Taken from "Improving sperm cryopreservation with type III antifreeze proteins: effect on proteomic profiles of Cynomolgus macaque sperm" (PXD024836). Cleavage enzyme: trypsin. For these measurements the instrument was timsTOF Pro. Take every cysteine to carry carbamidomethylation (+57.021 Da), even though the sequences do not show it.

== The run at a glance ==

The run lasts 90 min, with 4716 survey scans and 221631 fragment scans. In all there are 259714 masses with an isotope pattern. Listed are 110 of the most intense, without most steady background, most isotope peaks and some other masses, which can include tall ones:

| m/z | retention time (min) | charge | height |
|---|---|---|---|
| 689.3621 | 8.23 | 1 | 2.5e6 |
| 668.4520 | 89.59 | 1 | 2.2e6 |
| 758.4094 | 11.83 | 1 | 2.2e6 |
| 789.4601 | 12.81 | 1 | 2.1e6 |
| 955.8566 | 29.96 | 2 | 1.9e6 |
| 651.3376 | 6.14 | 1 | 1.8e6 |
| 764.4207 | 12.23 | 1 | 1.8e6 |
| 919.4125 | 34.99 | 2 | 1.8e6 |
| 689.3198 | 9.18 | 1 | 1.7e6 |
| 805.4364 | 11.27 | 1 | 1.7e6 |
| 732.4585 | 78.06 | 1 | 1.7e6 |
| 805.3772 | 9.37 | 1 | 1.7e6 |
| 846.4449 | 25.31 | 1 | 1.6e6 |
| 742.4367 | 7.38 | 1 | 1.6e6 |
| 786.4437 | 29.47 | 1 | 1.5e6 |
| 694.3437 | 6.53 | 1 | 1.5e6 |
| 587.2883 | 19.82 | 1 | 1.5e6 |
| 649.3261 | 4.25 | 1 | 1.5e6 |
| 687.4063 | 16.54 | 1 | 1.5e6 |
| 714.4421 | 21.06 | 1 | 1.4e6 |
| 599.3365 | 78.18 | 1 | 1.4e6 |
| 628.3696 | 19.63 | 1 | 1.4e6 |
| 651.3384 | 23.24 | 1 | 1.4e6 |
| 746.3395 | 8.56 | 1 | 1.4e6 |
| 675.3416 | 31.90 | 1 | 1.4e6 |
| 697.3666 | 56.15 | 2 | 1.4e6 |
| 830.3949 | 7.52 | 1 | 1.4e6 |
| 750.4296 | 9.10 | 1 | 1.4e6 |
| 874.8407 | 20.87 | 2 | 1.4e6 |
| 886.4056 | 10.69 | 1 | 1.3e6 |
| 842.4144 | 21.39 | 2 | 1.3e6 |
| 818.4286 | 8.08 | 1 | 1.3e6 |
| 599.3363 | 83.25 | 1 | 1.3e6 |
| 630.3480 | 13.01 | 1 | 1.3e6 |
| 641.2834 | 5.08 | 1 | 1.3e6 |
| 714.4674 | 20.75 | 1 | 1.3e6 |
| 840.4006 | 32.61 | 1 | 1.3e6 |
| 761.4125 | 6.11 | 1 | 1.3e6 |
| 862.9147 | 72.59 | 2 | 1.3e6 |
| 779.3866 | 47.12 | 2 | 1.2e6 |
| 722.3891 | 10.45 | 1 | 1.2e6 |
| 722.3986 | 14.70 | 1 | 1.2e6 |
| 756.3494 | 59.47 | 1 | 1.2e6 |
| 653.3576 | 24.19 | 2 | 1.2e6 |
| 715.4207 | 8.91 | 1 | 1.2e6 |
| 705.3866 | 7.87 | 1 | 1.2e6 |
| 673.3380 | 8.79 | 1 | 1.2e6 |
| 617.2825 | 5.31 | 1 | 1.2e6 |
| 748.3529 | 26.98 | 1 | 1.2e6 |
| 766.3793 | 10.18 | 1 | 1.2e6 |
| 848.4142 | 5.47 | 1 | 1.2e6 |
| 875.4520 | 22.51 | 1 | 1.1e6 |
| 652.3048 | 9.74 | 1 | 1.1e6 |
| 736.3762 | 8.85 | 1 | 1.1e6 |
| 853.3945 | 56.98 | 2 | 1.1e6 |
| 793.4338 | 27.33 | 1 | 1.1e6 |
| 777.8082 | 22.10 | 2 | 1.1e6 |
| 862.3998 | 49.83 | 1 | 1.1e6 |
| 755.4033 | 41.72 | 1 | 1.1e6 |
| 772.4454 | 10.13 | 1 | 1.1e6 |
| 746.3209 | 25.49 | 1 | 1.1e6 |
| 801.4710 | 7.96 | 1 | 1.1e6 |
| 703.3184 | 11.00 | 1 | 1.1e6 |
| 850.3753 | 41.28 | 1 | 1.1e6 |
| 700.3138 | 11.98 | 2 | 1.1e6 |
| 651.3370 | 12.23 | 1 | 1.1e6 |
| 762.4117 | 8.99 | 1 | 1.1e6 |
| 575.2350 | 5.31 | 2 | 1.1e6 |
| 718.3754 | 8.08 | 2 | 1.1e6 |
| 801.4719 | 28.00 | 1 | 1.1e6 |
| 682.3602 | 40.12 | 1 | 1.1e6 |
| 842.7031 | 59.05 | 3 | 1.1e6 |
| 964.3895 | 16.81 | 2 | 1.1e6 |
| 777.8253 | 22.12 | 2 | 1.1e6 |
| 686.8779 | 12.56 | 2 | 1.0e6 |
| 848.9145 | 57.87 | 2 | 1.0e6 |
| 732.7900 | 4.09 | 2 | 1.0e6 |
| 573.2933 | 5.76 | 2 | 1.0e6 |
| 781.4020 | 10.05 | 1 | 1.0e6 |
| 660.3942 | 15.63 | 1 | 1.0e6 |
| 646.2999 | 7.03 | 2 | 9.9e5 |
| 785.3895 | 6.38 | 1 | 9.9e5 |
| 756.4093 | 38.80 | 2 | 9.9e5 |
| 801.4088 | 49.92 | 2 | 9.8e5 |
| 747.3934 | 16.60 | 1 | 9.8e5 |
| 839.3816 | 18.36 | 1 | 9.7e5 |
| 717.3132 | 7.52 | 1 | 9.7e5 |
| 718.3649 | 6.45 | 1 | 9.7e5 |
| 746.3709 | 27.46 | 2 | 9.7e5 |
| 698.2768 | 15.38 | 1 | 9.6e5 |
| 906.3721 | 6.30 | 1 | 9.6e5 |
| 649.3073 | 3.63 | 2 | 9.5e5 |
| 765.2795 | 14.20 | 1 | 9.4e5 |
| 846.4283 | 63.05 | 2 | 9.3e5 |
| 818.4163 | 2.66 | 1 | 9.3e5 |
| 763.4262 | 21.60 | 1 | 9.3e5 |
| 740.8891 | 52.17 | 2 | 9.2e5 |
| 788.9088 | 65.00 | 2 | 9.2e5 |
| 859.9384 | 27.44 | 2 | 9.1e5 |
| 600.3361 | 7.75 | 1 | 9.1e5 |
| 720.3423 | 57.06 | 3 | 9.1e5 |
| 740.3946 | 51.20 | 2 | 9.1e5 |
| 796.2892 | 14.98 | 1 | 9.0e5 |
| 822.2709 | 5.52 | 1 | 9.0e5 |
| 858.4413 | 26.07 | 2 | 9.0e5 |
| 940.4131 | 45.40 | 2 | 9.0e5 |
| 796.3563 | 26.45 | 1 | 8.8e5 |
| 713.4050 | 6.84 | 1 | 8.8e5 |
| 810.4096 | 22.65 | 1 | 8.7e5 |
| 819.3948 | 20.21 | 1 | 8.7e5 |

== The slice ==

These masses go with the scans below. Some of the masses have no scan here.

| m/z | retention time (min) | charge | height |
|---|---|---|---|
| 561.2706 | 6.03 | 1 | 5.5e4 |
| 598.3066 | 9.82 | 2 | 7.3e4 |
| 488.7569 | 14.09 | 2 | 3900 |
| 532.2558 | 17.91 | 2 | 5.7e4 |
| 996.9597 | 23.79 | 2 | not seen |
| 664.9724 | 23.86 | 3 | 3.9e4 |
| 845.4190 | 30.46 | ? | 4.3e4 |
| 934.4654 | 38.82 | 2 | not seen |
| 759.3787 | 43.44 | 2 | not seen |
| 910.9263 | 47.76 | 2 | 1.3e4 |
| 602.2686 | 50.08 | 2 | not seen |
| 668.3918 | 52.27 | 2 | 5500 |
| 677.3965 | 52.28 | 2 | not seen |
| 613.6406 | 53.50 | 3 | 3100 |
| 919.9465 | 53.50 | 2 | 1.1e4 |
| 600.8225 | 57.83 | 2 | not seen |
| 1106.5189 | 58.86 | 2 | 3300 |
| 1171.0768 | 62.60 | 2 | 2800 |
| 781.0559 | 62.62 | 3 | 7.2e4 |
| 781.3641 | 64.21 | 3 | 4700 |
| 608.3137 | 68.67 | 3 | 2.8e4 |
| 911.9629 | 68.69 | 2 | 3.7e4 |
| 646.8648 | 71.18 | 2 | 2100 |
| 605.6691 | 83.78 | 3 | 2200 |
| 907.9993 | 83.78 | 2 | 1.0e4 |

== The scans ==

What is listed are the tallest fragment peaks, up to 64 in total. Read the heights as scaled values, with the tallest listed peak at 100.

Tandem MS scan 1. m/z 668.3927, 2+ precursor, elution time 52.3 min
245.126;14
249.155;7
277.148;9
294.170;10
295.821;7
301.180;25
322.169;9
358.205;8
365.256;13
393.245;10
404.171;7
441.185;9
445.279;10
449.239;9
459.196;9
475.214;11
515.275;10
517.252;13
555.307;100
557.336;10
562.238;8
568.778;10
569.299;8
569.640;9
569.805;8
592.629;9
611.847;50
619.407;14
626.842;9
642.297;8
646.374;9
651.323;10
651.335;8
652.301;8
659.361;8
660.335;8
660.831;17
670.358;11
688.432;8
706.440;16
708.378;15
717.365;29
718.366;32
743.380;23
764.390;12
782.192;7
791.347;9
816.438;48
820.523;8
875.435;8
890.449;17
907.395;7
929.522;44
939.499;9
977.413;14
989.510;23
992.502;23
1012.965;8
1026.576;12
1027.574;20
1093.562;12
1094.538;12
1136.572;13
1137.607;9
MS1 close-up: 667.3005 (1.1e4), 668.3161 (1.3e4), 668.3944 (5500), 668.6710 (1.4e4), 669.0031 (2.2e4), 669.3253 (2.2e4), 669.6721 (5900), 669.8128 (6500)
Peptide call: ILT(-h2o)PLVSLDTPGK - 0.90
Annotated peaks:
mz,ion
301.180,y3
393.245,internal-T(-h2o)PLV
517.252,y5
555.307,y11++
611.847,y12++
619.407,b6
688.432,b7-H2O
706.440,b7
717.365,y7
816.438,y8
929.522,y9
1026.576,y10

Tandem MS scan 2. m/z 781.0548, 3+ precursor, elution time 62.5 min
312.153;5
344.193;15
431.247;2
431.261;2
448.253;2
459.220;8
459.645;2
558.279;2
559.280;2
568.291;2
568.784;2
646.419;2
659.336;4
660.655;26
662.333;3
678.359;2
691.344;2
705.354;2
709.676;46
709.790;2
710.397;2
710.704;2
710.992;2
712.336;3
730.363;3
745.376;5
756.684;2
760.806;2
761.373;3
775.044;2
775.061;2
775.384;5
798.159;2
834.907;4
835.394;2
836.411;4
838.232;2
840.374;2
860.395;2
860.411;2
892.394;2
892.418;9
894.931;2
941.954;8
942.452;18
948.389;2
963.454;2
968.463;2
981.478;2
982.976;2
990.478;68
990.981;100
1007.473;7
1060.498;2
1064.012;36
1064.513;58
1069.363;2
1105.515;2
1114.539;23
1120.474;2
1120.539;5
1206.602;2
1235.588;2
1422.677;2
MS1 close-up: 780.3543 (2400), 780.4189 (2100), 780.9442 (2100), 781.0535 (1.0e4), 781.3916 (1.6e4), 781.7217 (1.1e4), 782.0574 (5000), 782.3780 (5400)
Peptide call: ITFPVDFVTADKFDENAQVGK - 0.99
Annotated peaks:
mz,ion
312.153,internal-PVD
344.193,b3-H2O
431.261,y4
459.220,internal-FPVD
559.280,y10-H2O++
568.291,y10++
659.336,b12-NH3++
660.655,y18+++
709.676,y19+++
745.376,y7
761.373,y14++
775.061,precursor-H2O+++
775.384,precursor-NH3+++
834.907,y15++
860.411,y8
892.418,y16++
941.954,y17++
942.452,y17++ M+1
981.478,y18-H2O++
990.478,y18++
990.981,y18++ M+1
1007.473,y9
1060.498,b19-H2O++
1064.012,y19++
1064.513,y19++ M+1
1114.539,y20++
1206.602,b11
1422.677,y13

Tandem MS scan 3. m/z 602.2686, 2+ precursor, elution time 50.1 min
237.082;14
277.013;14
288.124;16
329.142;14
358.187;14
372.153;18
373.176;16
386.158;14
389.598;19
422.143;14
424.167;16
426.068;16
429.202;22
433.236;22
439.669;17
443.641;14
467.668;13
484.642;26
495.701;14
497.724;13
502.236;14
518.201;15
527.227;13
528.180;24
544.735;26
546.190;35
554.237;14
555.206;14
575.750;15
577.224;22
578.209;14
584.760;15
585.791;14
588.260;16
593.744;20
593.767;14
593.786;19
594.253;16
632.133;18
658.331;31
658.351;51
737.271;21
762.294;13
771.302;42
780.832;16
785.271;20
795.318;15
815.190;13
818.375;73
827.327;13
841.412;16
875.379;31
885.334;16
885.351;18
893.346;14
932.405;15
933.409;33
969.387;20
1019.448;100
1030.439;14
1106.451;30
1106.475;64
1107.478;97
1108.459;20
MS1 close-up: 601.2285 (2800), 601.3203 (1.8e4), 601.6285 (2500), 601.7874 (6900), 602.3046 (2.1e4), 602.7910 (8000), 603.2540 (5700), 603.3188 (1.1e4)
Peptide call: PSSGGCGPANTAK - 0.99
Annotated peaks:
mz,ion
329.142,b4
433.236,y4
518.201,a6
528.180,b6-H2O
544.735,y12-H2O++
546.190,b6
658.351,y7
771.302,b9
818.375,y8
885.351,b10
1019.448,y11
1106.475,y12

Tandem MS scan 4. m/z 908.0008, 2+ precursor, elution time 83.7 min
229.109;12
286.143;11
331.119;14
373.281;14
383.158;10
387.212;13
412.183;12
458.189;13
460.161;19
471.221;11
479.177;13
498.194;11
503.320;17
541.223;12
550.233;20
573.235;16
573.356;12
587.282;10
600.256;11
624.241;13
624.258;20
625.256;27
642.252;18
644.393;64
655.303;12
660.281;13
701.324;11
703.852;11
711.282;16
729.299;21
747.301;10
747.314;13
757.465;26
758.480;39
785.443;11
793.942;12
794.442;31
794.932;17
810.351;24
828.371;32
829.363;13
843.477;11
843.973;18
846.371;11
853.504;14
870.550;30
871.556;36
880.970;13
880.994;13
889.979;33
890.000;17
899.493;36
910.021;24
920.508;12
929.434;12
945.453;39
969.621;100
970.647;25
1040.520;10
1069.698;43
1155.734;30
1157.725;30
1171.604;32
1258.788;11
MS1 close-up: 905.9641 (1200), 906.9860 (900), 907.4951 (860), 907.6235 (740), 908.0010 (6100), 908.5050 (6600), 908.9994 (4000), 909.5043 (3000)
Peptide call: EVGDGTTSVVIIAAELLK - 0.99
Annotated peaks:
mz,ion
286.143,b3
373.281,y3
383.158,b4-H2O
458.189,b5
541.223,b6-H2O
573.356,y5
644.393,y6
660.281,b7
729.299,b8-H2O
747.314,b8
757.465,y7
785.443,y16-NH3++
793.942,y16++
828.371,b9-H2O
843.477,y17++
843.973,y17++ M+1
846.371,b9
870.550,y8
899.493,precursor-NH3++
945.453,b10
969.621,y9
1040.520,b11-H2O
1155.734,y11
1171.604,b12

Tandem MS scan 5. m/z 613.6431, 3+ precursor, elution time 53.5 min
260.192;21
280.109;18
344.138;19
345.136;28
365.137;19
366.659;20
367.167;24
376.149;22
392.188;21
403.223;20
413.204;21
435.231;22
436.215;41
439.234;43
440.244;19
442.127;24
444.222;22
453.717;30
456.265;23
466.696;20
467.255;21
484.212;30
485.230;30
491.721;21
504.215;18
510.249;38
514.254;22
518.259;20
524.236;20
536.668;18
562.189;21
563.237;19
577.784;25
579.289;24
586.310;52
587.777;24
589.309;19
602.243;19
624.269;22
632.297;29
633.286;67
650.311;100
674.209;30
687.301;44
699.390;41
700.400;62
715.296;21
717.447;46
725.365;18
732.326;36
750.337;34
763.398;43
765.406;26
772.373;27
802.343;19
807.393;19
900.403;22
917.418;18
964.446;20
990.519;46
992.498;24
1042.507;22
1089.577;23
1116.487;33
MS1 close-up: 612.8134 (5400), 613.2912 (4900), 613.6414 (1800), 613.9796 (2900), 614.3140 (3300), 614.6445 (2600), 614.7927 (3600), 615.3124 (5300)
Peptide call: AAEK(carb)GYSVGGLLQEVM(ox)K - 0.35; alternatively other - 0.65
Annotated peaks:
mz,ion
376.149,internal-EVM(ox)
392.188,internal-K(carb)GY
453.717,b9++
467.255,y8++
586.310,b12-H2O++
633.286,y5-NH3
650.311,y5
732.326,b7-H2O
750.337,b7
763.398,y6
990.519,y9

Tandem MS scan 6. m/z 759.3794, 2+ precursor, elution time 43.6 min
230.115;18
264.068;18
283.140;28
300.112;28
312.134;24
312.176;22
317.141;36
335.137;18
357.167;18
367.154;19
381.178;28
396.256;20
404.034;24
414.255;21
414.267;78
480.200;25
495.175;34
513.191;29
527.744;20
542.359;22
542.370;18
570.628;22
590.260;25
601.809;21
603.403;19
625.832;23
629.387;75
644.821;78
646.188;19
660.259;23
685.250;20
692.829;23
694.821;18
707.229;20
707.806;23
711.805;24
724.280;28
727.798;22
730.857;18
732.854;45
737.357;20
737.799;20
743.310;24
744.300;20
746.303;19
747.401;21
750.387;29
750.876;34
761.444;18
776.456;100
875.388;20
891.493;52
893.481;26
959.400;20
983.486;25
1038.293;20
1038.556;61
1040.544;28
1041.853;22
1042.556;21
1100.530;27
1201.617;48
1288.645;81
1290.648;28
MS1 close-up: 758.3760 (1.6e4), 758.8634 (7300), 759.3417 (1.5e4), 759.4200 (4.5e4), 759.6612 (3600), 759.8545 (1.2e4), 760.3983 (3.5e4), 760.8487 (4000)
Peptide call: TQSYFDFSKPGIK - 0.99
Annotated peaks:
mz,ion
230.115,b2
300.112,b3-NH3
317.141,b3
396.256,y4-H2O
414.267,y4
480.200,b4
513.191,internal-SYFD
542.370,y5
629.387,y6
644.821,y11++
724.280,b6-H2O
750.387,precursor-H2O++
750.876,precursor-NH3++
776.456,y7
891.493,y8
1038.556,y9
1201.617,y10
1288.645,y11

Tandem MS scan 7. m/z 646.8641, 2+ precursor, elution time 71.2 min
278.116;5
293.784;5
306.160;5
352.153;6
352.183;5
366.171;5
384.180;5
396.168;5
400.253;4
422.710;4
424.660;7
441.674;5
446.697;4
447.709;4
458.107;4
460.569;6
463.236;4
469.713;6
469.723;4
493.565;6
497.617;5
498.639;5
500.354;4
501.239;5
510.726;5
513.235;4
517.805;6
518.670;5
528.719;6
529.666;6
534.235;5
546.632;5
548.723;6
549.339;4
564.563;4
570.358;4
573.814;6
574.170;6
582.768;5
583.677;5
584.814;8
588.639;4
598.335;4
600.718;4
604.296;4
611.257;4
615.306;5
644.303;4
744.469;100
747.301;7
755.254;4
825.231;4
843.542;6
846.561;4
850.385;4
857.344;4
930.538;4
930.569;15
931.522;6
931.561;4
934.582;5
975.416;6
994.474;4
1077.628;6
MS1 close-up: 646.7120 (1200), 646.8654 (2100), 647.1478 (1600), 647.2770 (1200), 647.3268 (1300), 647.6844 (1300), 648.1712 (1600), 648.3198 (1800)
Peptide call: GSAFSVPFLIVR - 0.85; alternatively other - 0.15
Annotated peaks:
mz,ion
500.354,y4
570.358,internal-PFLIV
744.469,y6
843.542,y7
930.569,y8
1077.628,y9

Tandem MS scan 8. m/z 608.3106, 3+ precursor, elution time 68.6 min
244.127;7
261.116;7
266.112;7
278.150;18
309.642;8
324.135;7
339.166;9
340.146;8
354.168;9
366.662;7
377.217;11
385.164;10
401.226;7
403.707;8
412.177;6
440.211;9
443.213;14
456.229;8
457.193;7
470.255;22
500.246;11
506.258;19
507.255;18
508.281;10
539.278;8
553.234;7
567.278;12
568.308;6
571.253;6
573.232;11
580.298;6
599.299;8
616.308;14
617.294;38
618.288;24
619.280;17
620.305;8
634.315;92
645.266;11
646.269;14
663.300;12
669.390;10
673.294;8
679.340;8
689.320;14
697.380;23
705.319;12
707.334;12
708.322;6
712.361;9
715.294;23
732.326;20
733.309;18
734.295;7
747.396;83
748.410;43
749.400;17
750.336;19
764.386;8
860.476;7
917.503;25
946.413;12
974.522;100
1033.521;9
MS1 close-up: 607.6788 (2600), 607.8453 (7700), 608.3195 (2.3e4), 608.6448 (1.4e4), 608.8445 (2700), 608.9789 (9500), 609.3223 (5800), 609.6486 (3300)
Peptide call: AAEK(carb)GYSVGGLLQEVMK - 0.75; alternatively (carb)-AAEKGYSVGGLLQEVMK - 0.15
The peaks do not settle the modification site.
Annotated peaks (top candidate):
mz,ion
244.127,a3
278.150,y2
366.662,b7-H2O++
377.217,y3
443.213,b4
470.255,internal-LQEV
500.246,b5
506.258,y4
616.308,y5-H2O
617.294,y5-NH3
634.315,y5
646.269,b6-NH3
663.300,b6
732.326,b7-H2O
733.309,b7-NH3
747.396,y6
750.336,b7
764.386,b15-H2O++
860.476,y7
917.503,y8
946.413,b10-NH3
974.522,y9

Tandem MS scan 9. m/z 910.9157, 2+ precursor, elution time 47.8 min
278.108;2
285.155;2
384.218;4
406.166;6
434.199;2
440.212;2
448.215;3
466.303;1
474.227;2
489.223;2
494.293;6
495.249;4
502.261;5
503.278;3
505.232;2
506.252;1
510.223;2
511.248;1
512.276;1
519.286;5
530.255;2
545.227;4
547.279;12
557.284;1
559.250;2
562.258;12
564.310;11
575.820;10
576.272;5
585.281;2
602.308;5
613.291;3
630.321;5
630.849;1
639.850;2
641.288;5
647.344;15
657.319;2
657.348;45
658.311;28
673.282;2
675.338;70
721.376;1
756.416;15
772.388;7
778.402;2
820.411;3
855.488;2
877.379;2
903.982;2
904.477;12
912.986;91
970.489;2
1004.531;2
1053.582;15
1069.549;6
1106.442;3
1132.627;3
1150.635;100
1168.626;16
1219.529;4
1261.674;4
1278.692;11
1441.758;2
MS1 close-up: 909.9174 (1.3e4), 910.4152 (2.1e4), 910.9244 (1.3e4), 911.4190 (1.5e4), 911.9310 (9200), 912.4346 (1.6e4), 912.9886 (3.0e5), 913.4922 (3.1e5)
Peptide call: LSSSNIINDGFYDYGR - 0.75; alternatively other - 0.25
Annotated peaks:
mz,ion
489.223,b5
510.223,y4
585.281,b6-NH3
602.308,b6
673.282,y5
877.379,y7
1106.442,y9
1219.529,y10

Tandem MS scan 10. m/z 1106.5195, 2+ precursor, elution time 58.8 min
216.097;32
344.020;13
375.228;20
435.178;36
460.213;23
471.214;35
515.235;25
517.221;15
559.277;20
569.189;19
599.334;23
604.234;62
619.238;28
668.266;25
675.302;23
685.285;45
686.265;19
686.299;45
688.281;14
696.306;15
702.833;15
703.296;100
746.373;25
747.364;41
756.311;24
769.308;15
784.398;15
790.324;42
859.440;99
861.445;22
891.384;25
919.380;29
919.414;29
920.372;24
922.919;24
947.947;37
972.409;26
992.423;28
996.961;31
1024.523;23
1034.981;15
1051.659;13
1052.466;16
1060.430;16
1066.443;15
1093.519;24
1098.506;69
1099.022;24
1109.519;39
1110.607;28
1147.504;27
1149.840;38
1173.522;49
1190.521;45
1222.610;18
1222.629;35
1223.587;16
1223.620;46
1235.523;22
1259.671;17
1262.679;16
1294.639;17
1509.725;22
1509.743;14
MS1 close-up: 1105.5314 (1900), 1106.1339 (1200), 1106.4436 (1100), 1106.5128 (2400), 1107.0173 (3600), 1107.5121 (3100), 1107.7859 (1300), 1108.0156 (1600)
Peptide call: AAMENSVSEASLYLQDQLDK - 0.90
Annotated peaks:
mz,ion
375.228,y3
604.234,b6
685.285,b7-H2O
703.296,b7
746.373,y6
859.440,y7
891.384,a9
919.380,b9
972.409,b10-H2O
1060.430,b11-NH3
1173.522,b12-NH3
1190.521,b12
1222.629,y10
1509.743,y13

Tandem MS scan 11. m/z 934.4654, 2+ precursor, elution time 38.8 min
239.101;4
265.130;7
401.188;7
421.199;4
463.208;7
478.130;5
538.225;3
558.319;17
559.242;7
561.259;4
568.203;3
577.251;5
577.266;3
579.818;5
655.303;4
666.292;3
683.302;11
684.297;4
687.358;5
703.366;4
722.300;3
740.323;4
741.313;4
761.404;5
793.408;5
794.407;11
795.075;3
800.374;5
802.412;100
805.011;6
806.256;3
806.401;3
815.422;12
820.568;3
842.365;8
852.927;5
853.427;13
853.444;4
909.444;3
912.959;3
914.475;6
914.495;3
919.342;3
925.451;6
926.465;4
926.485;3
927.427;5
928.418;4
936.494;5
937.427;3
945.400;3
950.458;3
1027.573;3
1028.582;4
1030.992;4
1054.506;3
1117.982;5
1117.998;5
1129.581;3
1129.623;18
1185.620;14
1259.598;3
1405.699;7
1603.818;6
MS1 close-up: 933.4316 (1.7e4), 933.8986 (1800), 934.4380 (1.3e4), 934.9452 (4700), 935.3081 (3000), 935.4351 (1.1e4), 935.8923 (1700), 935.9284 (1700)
Peptide call: YTPTGYGTLVQEGGSPIK - 0.99
Annotated peaks:
mz,ion
463.208,b4
558.319,y6
655.303,a6
683.302,b6
687.358,y7
703.366,y14++
722.300,b7-H2O
740.323,b7
793.408,y16-H2O++
802.412,y16++
815.422,y8
852.927,y17++
914.495,y9
925.451,precursor-H2O++
1027.573,y10
1028.582,y10 M+1
1185.620,y12
1405.699,y14
1603.818,y16

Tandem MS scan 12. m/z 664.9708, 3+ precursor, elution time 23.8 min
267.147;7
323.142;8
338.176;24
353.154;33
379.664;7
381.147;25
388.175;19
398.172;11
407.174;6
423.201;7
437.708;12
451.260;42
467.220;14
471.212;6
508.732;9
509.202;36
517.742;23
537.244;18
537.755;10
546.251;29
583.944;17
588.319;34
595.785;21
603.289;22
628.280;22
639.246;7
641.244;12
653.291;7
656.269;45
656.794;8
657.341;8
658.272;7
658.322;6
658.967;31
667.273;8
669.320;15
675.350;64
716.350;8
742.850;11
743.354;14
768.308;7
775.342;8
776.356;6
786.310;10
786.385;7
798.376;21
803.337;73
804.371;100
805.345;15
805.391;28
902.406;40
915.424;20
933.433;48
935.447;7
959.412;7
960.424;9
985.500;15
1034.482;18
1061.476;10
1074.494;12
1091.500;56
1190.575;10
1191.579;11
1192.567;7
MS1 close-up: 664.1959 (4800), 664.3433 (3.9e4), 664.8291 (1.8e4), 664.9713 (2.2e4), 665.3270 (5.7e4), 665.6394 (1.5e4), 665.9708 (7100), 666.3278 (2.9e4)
Peptide call: GEGHQFFVGTEESHIYR - 0.99
Annotated peaks:
mz,ion
323.142,internal-GHQ
338.176,y2
353.154,a4
381.147,b4
423.201,internal-QFF
451.260,y3
467.220,y7++
471.212,b9-H2O++
508.732,y8-H2O++
509.202,b5
517.742,y8++
537.244,y9-H2O++
546.251,y9++
583.944,y14+++
588.319,y4
595.785,y10++
628.280,a6
639.246,b6-NH3
656.269,b6
657.341,y5-H2O
658.322,y5-NH3
658.967,precursor-H2O+++
669.320,y11++
675.350,y5
742.850,y12++
743.354,y12++ M+1
775.342,a7
786.310,b7-NH3
786.385,y6-H2O
798.376,y13-NH3++
803.337,b7
902.406,b8
915.424,y7-H2O
933.433,y7
1034.482,y8
1091.500,y9
1190.575,y10
1191.579,y10 M+1

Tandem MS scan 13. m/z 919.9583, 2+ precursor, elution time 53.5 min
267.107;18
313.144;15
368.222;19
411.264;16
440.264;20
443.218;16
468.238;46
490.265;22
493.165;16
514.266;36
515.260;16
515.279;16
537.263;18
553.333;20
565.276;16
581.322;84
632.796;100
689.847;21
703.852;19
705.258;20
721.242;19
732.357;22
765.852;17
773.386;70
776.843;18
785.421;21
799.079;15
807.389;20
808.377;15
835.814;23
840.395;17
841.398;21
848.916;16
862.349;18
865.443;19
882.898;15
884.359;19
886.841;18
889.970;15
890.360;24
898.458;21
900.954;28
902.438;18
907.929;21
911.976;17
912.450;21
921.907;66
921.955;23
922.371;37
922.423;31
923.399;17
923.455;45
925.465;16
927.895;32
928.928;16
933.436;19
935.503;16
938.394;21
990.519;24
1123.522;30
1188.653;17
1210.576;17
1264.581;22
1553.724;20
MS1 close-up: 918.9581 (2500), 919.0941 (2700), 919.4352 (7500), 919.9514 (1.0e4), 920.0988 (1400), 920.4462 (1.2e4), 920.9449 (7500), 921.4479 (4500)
Peptide call: no peptide assigned

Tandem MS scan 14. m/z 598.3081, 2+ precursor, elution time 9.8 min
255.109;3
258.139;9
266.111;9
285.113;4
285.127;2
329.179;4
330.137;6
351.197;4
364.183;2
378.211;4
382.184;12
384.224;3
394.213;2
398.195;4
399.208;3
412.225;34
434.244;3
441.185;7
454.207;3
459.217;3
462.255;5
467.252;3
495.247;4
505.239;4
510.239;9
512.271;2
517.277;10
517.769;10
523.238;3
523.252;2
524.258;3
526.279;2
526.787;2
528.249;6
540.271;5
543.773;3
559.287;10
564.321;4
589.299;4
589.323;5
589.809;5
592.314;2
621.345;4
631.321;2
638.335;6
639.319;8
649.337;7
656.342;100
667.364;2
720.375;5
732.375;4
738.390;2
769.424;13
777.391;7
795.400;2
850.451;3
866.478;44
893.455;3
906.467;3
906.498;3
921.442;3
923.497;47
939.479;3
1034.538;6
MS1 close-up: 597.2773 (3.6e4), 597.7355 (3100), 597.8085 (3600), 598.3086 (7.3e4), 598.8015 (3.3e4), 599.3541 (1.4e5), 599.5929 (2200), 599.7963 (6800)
Peptide call: GSQGPLPFHQK - 0.99
Annotated peaks:
mz,ion
255.109,b3-H2O
258.139,y2-NH3
330.137,b4
382.184,internal-PFH
394.213,y3-H2O
412.225,y3
462.255,y8++
510.239,internal-PFHQ
517.769,y9-NH3++
523.238,b6-NH3
526.279,y9++
540.271,b6
559.287,y4
589.299,precursor-H2O++
592.314,internal-PLPFH
639.319,y5-NH3
656.342,y5
720.375,internal-PLPFHQ
769.424,y6
866.478,y7
893.455,a9
906.467,y8-NH3
921.442,b9
923.497,y8
1034.538,y9-NH3

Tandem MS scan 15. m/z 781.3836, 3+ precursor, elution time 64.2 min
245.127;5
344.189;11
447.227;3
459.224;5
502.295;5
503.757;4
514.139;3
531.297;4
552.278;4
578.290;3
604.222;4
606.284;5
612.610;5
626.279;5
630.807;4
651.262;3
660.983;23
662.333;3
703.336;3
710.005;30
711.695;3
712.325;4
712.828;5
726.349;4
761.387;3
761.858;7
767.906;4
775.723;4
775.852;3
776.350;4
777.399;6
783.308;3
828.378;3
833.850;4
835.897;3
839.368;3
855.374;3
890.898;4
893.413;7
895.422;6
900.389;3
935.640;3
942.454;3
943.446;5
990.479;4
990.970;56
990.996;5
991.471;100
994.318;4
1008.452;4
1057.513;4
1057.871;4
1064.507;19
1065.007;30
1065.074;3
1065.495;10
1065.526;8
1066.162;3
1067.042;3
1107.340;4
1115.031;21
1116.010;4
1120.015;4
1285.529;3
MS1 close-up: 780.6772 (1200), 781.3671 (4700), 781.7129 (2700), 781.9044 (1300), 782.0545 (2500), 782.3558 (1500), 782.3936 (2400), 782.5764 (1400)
Against scan 2, this peptide measures about 0.99 Da heavier. Moved by the same mass, divided by the ion's charge: scan 2's y9 to 1008.452, y14++ to 761.858, y17++ to 942.454, y18++ to 990.970, y18+++ to 660.983.
Peptide call: ITFPVDFVTADKFDEN(deam)AQVGK - 0.85; alternatively other - 0.15
Annotated peaks:
mz,ion
344.189,b3-H2O
502.295,y5
626.279,y11++
660.983,y18+++
703.336,y13-H2O++
710.005,y19+++
712.325,y13++
712.828,y13++ M+1
761.858,y14++
775.723,precursor-NH3+++
942.454,y17++
990.970,y18++
991.471,y18++ M+1
1008.452,y9
1064.507,y19++
1065.007,y19++ M+1
1115.031,y20++

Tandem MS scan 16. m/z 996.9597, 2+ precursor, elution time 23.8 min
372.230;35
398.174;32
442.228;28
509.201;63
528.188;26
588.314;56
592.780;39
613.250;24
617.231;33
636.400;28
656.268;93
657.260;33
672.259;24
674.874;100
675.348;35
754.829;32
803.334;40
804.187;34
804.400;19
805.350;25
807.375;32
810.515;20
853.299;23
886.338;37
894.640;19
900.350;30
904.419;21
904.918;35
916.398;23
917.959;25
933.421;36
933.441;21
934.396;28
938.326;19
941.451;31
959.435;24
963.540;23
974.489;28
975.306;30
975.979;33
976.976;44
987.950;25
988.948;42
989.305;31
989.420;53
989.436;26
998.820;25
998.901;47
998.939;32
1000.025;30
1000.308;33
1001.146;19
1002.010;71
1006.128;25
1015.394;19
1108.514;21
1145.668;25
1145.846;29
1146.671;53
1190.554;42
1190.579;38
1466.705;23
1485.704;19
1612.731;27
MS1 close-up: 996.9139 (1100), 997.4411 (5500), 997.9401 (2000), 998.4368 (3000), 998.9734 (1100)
The same neutral mass as scan 12, at another charge and at about the same time. Recurring here: that scan's b5, b6, b7, y4, y5, y7 and y10.
Peptide call: GEGHQFFVGTEESHIYR - 0.99
Annotated peaks:
mz,ion
509.201,b5
588.314,y4
656.268,b6
675.348,y5
803.334,b7
804.400,y6
916.398,y7-NH3
933.441,y7
959.435,b9
987.950,precursor-H2O++
1190.579,y10
1466.705,y12-H2O
1612.731,y13

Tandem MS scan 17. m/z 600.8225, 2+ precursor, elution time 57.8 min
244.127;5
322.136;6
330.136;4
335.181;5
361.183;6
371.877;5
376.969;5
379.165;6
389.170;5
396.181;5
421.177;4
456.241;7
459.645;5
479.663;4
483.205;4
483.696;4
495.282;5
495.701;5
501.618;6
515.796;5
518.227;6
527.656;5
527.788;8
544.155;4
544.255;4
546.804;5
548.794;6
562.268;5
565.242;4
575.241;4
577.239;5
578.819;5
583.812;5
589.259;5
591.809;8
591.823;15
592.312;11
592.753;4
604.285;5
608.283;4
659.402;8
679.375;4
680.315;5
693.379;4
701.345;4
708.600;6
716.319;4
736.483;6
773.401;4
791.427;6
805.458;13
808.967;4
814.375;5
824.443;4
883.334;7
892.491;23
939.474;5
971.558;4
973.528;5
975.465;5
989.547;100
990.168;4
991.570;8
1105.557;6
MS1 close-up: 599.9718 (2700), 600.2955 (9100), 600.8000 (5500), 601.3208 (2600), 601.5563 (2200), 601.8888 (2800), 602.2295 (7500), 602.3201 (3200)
Peptide call: QT(-h2o)PSFWILAR - 0.25; alternatively other - 0.75
Annotated peaks:
mz,ion
396.181,b4
495.282,y8++
527.788,y9-H2O++
591.823,precursor-H2O++
592.312,precursor-NH3++
805.458,y6
892.491,y7
989.547,y8

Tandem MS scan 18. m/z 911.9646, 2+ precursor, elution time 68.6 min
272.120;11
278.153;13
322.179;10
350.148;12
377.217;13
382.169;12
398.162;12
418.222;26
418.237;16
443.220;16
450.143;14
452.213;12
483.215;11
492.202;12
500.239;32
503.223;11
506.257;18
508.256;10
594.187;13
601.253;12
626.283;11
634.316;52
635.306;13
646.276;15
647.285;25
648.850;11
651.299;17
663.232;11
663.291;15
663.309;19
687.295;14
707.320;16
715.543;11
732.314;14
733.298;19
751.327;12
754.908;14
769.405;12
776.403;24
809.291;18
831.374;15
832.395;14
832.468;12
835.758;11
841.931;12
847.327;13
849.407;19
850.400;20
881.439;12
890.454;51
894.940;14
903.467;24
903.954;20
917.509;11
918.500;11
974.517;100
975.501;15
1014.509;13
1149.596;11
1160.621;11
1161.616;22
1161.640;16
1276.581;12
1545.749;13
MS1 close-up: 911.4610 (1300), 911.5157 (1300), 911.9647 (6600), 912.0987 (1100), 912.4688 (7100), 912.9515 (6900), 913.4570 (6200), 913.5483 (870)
Peptide call: AAEK(carb)GYSVGGLLQEVMK - 0.90
Annotated peaks:
mz,ion
272.120,b3
278.153,y2
377.217,y3
443.220,b4
483.215,b5-NH3
500.239,b5
506.257,y4
634.316,y5
635.306,a6
646.276,b6-NH3
663.309,b6
732.314,b7-H2O
733.298,b7-NH3
776.403,y14++
831.374,b8-H2O
849.407,b8
903.467,precursor-NH3++
917.509,y8
974.517,y9
1160.621,y11
1545.749,b15

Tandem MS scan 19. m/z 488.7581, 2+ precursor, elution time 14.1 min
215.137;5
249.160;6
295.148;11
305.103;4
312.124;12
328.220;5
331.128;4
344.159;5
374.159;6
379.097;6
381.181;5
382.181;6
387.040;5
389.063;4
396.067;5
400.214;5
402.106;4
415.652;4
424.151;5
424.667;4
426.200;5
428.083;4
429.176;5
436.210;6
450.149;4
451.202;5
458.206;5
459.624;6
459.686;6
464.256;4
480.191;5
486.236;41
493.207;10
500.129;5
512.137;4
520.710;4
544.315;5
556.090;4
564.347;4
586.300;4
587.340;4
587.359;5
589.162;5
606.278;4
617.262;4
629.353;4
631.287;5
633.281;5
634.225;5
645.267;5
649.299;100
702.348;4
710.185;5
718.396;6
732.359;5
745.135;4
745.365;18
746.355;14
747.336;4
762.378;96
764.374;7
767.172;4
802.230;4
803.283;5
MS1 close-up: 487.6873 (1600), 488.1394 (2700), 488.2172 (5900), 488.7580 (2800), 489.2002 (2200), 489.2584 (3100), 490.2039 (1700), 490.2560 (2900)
Peptide call: TLLYSSHR - 0.40; alternatively other - 0.60
Annotated peaks:
mz,ion
215.137,b2
295.148,y2-NH3
312.124,internal-SSH
328.220,b3
382.181,y3-NH3
486.236,y4
631.287,y5-H2O
649.299,y5
762.378,y6

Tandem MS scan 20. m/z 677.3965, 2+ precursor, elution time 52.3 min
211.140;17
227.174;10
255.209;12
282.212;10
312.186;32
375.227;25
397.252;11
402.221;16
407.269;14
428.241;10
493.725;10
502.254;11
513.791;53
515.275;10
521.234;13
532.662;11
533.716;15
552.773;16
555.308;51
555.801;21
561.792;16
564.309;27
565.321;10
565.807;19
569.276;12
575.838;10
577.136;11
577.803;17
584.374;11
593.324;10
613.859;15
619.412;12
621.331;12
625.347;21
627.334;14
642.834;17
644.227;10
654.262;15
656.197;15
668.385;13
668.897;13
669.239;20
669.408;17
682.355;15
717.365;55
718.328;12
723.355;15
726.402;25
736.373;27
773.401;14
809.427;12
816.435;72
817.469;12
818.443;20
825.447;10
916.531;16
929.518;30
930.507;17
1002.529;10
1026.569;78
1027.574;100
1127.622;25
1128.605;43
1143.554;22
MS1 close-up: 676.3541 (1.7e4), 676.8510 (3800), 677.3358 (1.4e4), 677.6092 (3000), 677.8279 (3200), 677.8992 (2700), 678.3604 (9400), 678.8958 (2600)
Against scan 1, the neutral mass is about 18.01 Da heavier. Recurring here: scan 1's y7, y8, y9 and y10. Shifted by that mass, divided by the ion's charge: that scan's y11++ to 564.309.
Peptide call: ILTPLVSLDTPGK - 0.90
Annotated peaks:
mz,ion
227.174,b2
312.186,internal-LTP
407.269,b4-H2O
513.791,y10++
555.308,y11-H2O++
555.801,y11-NH3++
564.309,y11++
619.412,b6-H2O
625.347,internal-PLVSLD
668.385,precursor-H2O++
668.897,precursor-NH3++
717.365,y7
816.435,y8
929.518,y9
1026.569,y10
1027.574,y10 M+1
1127.622,y11

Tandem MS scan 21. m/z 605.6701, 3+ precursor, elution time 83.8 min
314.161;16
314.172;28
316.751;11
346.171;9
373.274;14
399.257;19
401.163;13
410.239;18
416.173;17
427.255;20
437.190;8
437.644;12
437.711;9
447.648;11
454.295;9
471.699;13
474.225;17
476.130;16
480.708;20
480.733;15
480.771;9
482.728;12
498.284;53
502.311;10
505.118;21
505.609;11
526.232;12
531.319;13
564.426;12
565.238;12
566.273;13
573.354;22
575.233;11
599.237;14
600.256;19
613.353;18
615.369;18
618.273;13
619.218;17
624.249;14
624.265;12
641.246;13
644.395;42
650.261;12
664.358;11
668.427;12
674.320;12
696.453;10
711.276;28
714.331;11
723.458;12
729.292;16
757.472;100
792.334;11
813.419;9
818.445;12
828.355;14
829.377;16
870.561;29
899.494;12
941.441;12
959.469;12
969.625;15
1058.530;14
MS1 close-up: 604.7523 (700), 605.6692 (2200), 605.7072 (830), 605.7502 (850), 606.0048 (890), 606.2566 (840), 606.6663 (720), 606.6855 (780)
The same neutral mass as scan 4, at another charge and at about the same time. Recurring here: scan 4's y3, y5, y6, y7, y8 and y9.
Peptide call: EVGDGTTSVVIIAAELLK - 0.90
Annotated peaks:
mz,ion
373.274,y3
399.257,internal-SVVI
401.163,b4
502.311,y4
573.354,y5
644.395,y6
729.292,b8-H2O
757.472,y7
828.355,b9-H2O
870.561,y8
969.625,y9
1058.530,b11

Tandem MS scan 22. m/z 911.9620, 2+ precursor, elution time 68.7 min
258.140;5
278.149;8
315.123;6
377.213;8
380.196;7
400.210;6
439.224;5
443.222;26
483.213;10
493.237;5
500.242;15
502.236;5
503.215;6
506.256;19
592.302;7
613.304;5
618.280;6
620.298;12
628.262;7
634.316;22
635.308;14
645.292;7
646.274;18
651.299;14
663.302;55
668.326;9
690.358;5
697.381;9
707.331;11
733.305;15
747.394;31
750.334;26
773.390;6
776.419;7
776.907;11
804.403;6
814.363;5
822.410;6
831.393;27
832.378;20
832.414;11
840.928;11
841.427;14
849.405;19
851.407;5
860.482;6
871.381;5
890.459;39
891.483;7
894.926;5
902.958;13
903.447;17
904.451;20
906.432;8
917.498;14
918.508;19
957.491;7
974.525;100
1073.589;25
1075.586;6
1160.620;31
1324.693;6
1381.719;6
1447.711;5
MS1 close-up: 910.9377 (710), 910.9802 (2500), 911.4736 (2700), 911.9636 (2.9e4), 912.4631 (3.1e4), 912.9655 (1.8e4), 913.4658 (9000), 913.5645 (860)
Peptide call: none found

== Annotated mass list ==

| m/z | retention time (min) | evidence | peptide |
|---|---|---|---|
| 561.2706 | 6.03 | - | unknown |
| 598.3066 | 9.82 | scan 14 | GSQGPLPFHQK |
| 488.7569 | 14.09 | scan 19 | TLLYSSHR (only a guess) |
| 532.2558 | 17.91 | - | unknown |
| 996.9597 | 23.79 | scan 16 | GEGHQFFVGTEESHIYR |
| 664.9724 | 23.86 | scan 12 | GEGHQFFVGTEESHIYR |
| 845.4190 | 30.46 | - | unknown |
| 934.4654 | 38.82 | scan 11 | YTPTGYGTLVQEGGSPIK |
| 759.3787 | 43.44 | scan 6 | TQSYFDFSKPGIK |
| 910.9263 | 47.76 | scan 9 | LSSSNIINDGFYDYGR (uncertain) |
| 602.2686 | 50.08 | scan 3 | PSSGGCGPANTAK |
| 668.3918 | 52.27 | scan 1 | ILT(-h2o)PLVSLDTPGK |
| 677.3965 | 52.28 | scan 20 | ILTPLVSLDTPGK |
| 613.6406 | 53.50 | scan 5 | AAEK(carb)GYSVGGLLQEVM(ox)K (only a guess) |
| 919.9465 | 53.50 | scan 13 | unknown |
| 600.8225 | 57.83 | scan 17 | QT(-h2o)PSFWILAR (only a guess) |
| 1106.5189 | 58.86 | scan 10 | AAMENSVSEASLYLQDQLDK |
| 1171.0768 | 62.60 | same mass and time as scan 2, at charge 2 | ITFPVDFVTADKFDENAQVGK |
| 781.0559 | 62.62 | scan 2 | ITFPVDFVTADKFDENAQVGK |
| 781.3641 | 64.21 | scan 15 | ITFPVDFVTADKFDEN(deam)AQVGK |
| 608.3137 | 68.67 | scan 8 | AAEK(carb)GYSVGGLLQEVMK (site uncertain) |
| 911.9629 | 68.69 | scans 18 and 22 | AAEK(carb)GYSVGGLLQEVMK |
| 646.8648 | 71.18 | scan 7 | GSAFSVPFLIVR |
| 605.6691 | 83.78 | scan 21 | EVGDGTTSVVIIAAELLK |
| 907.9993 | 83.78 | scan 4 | EVGDGTTSVVIIAAELLK |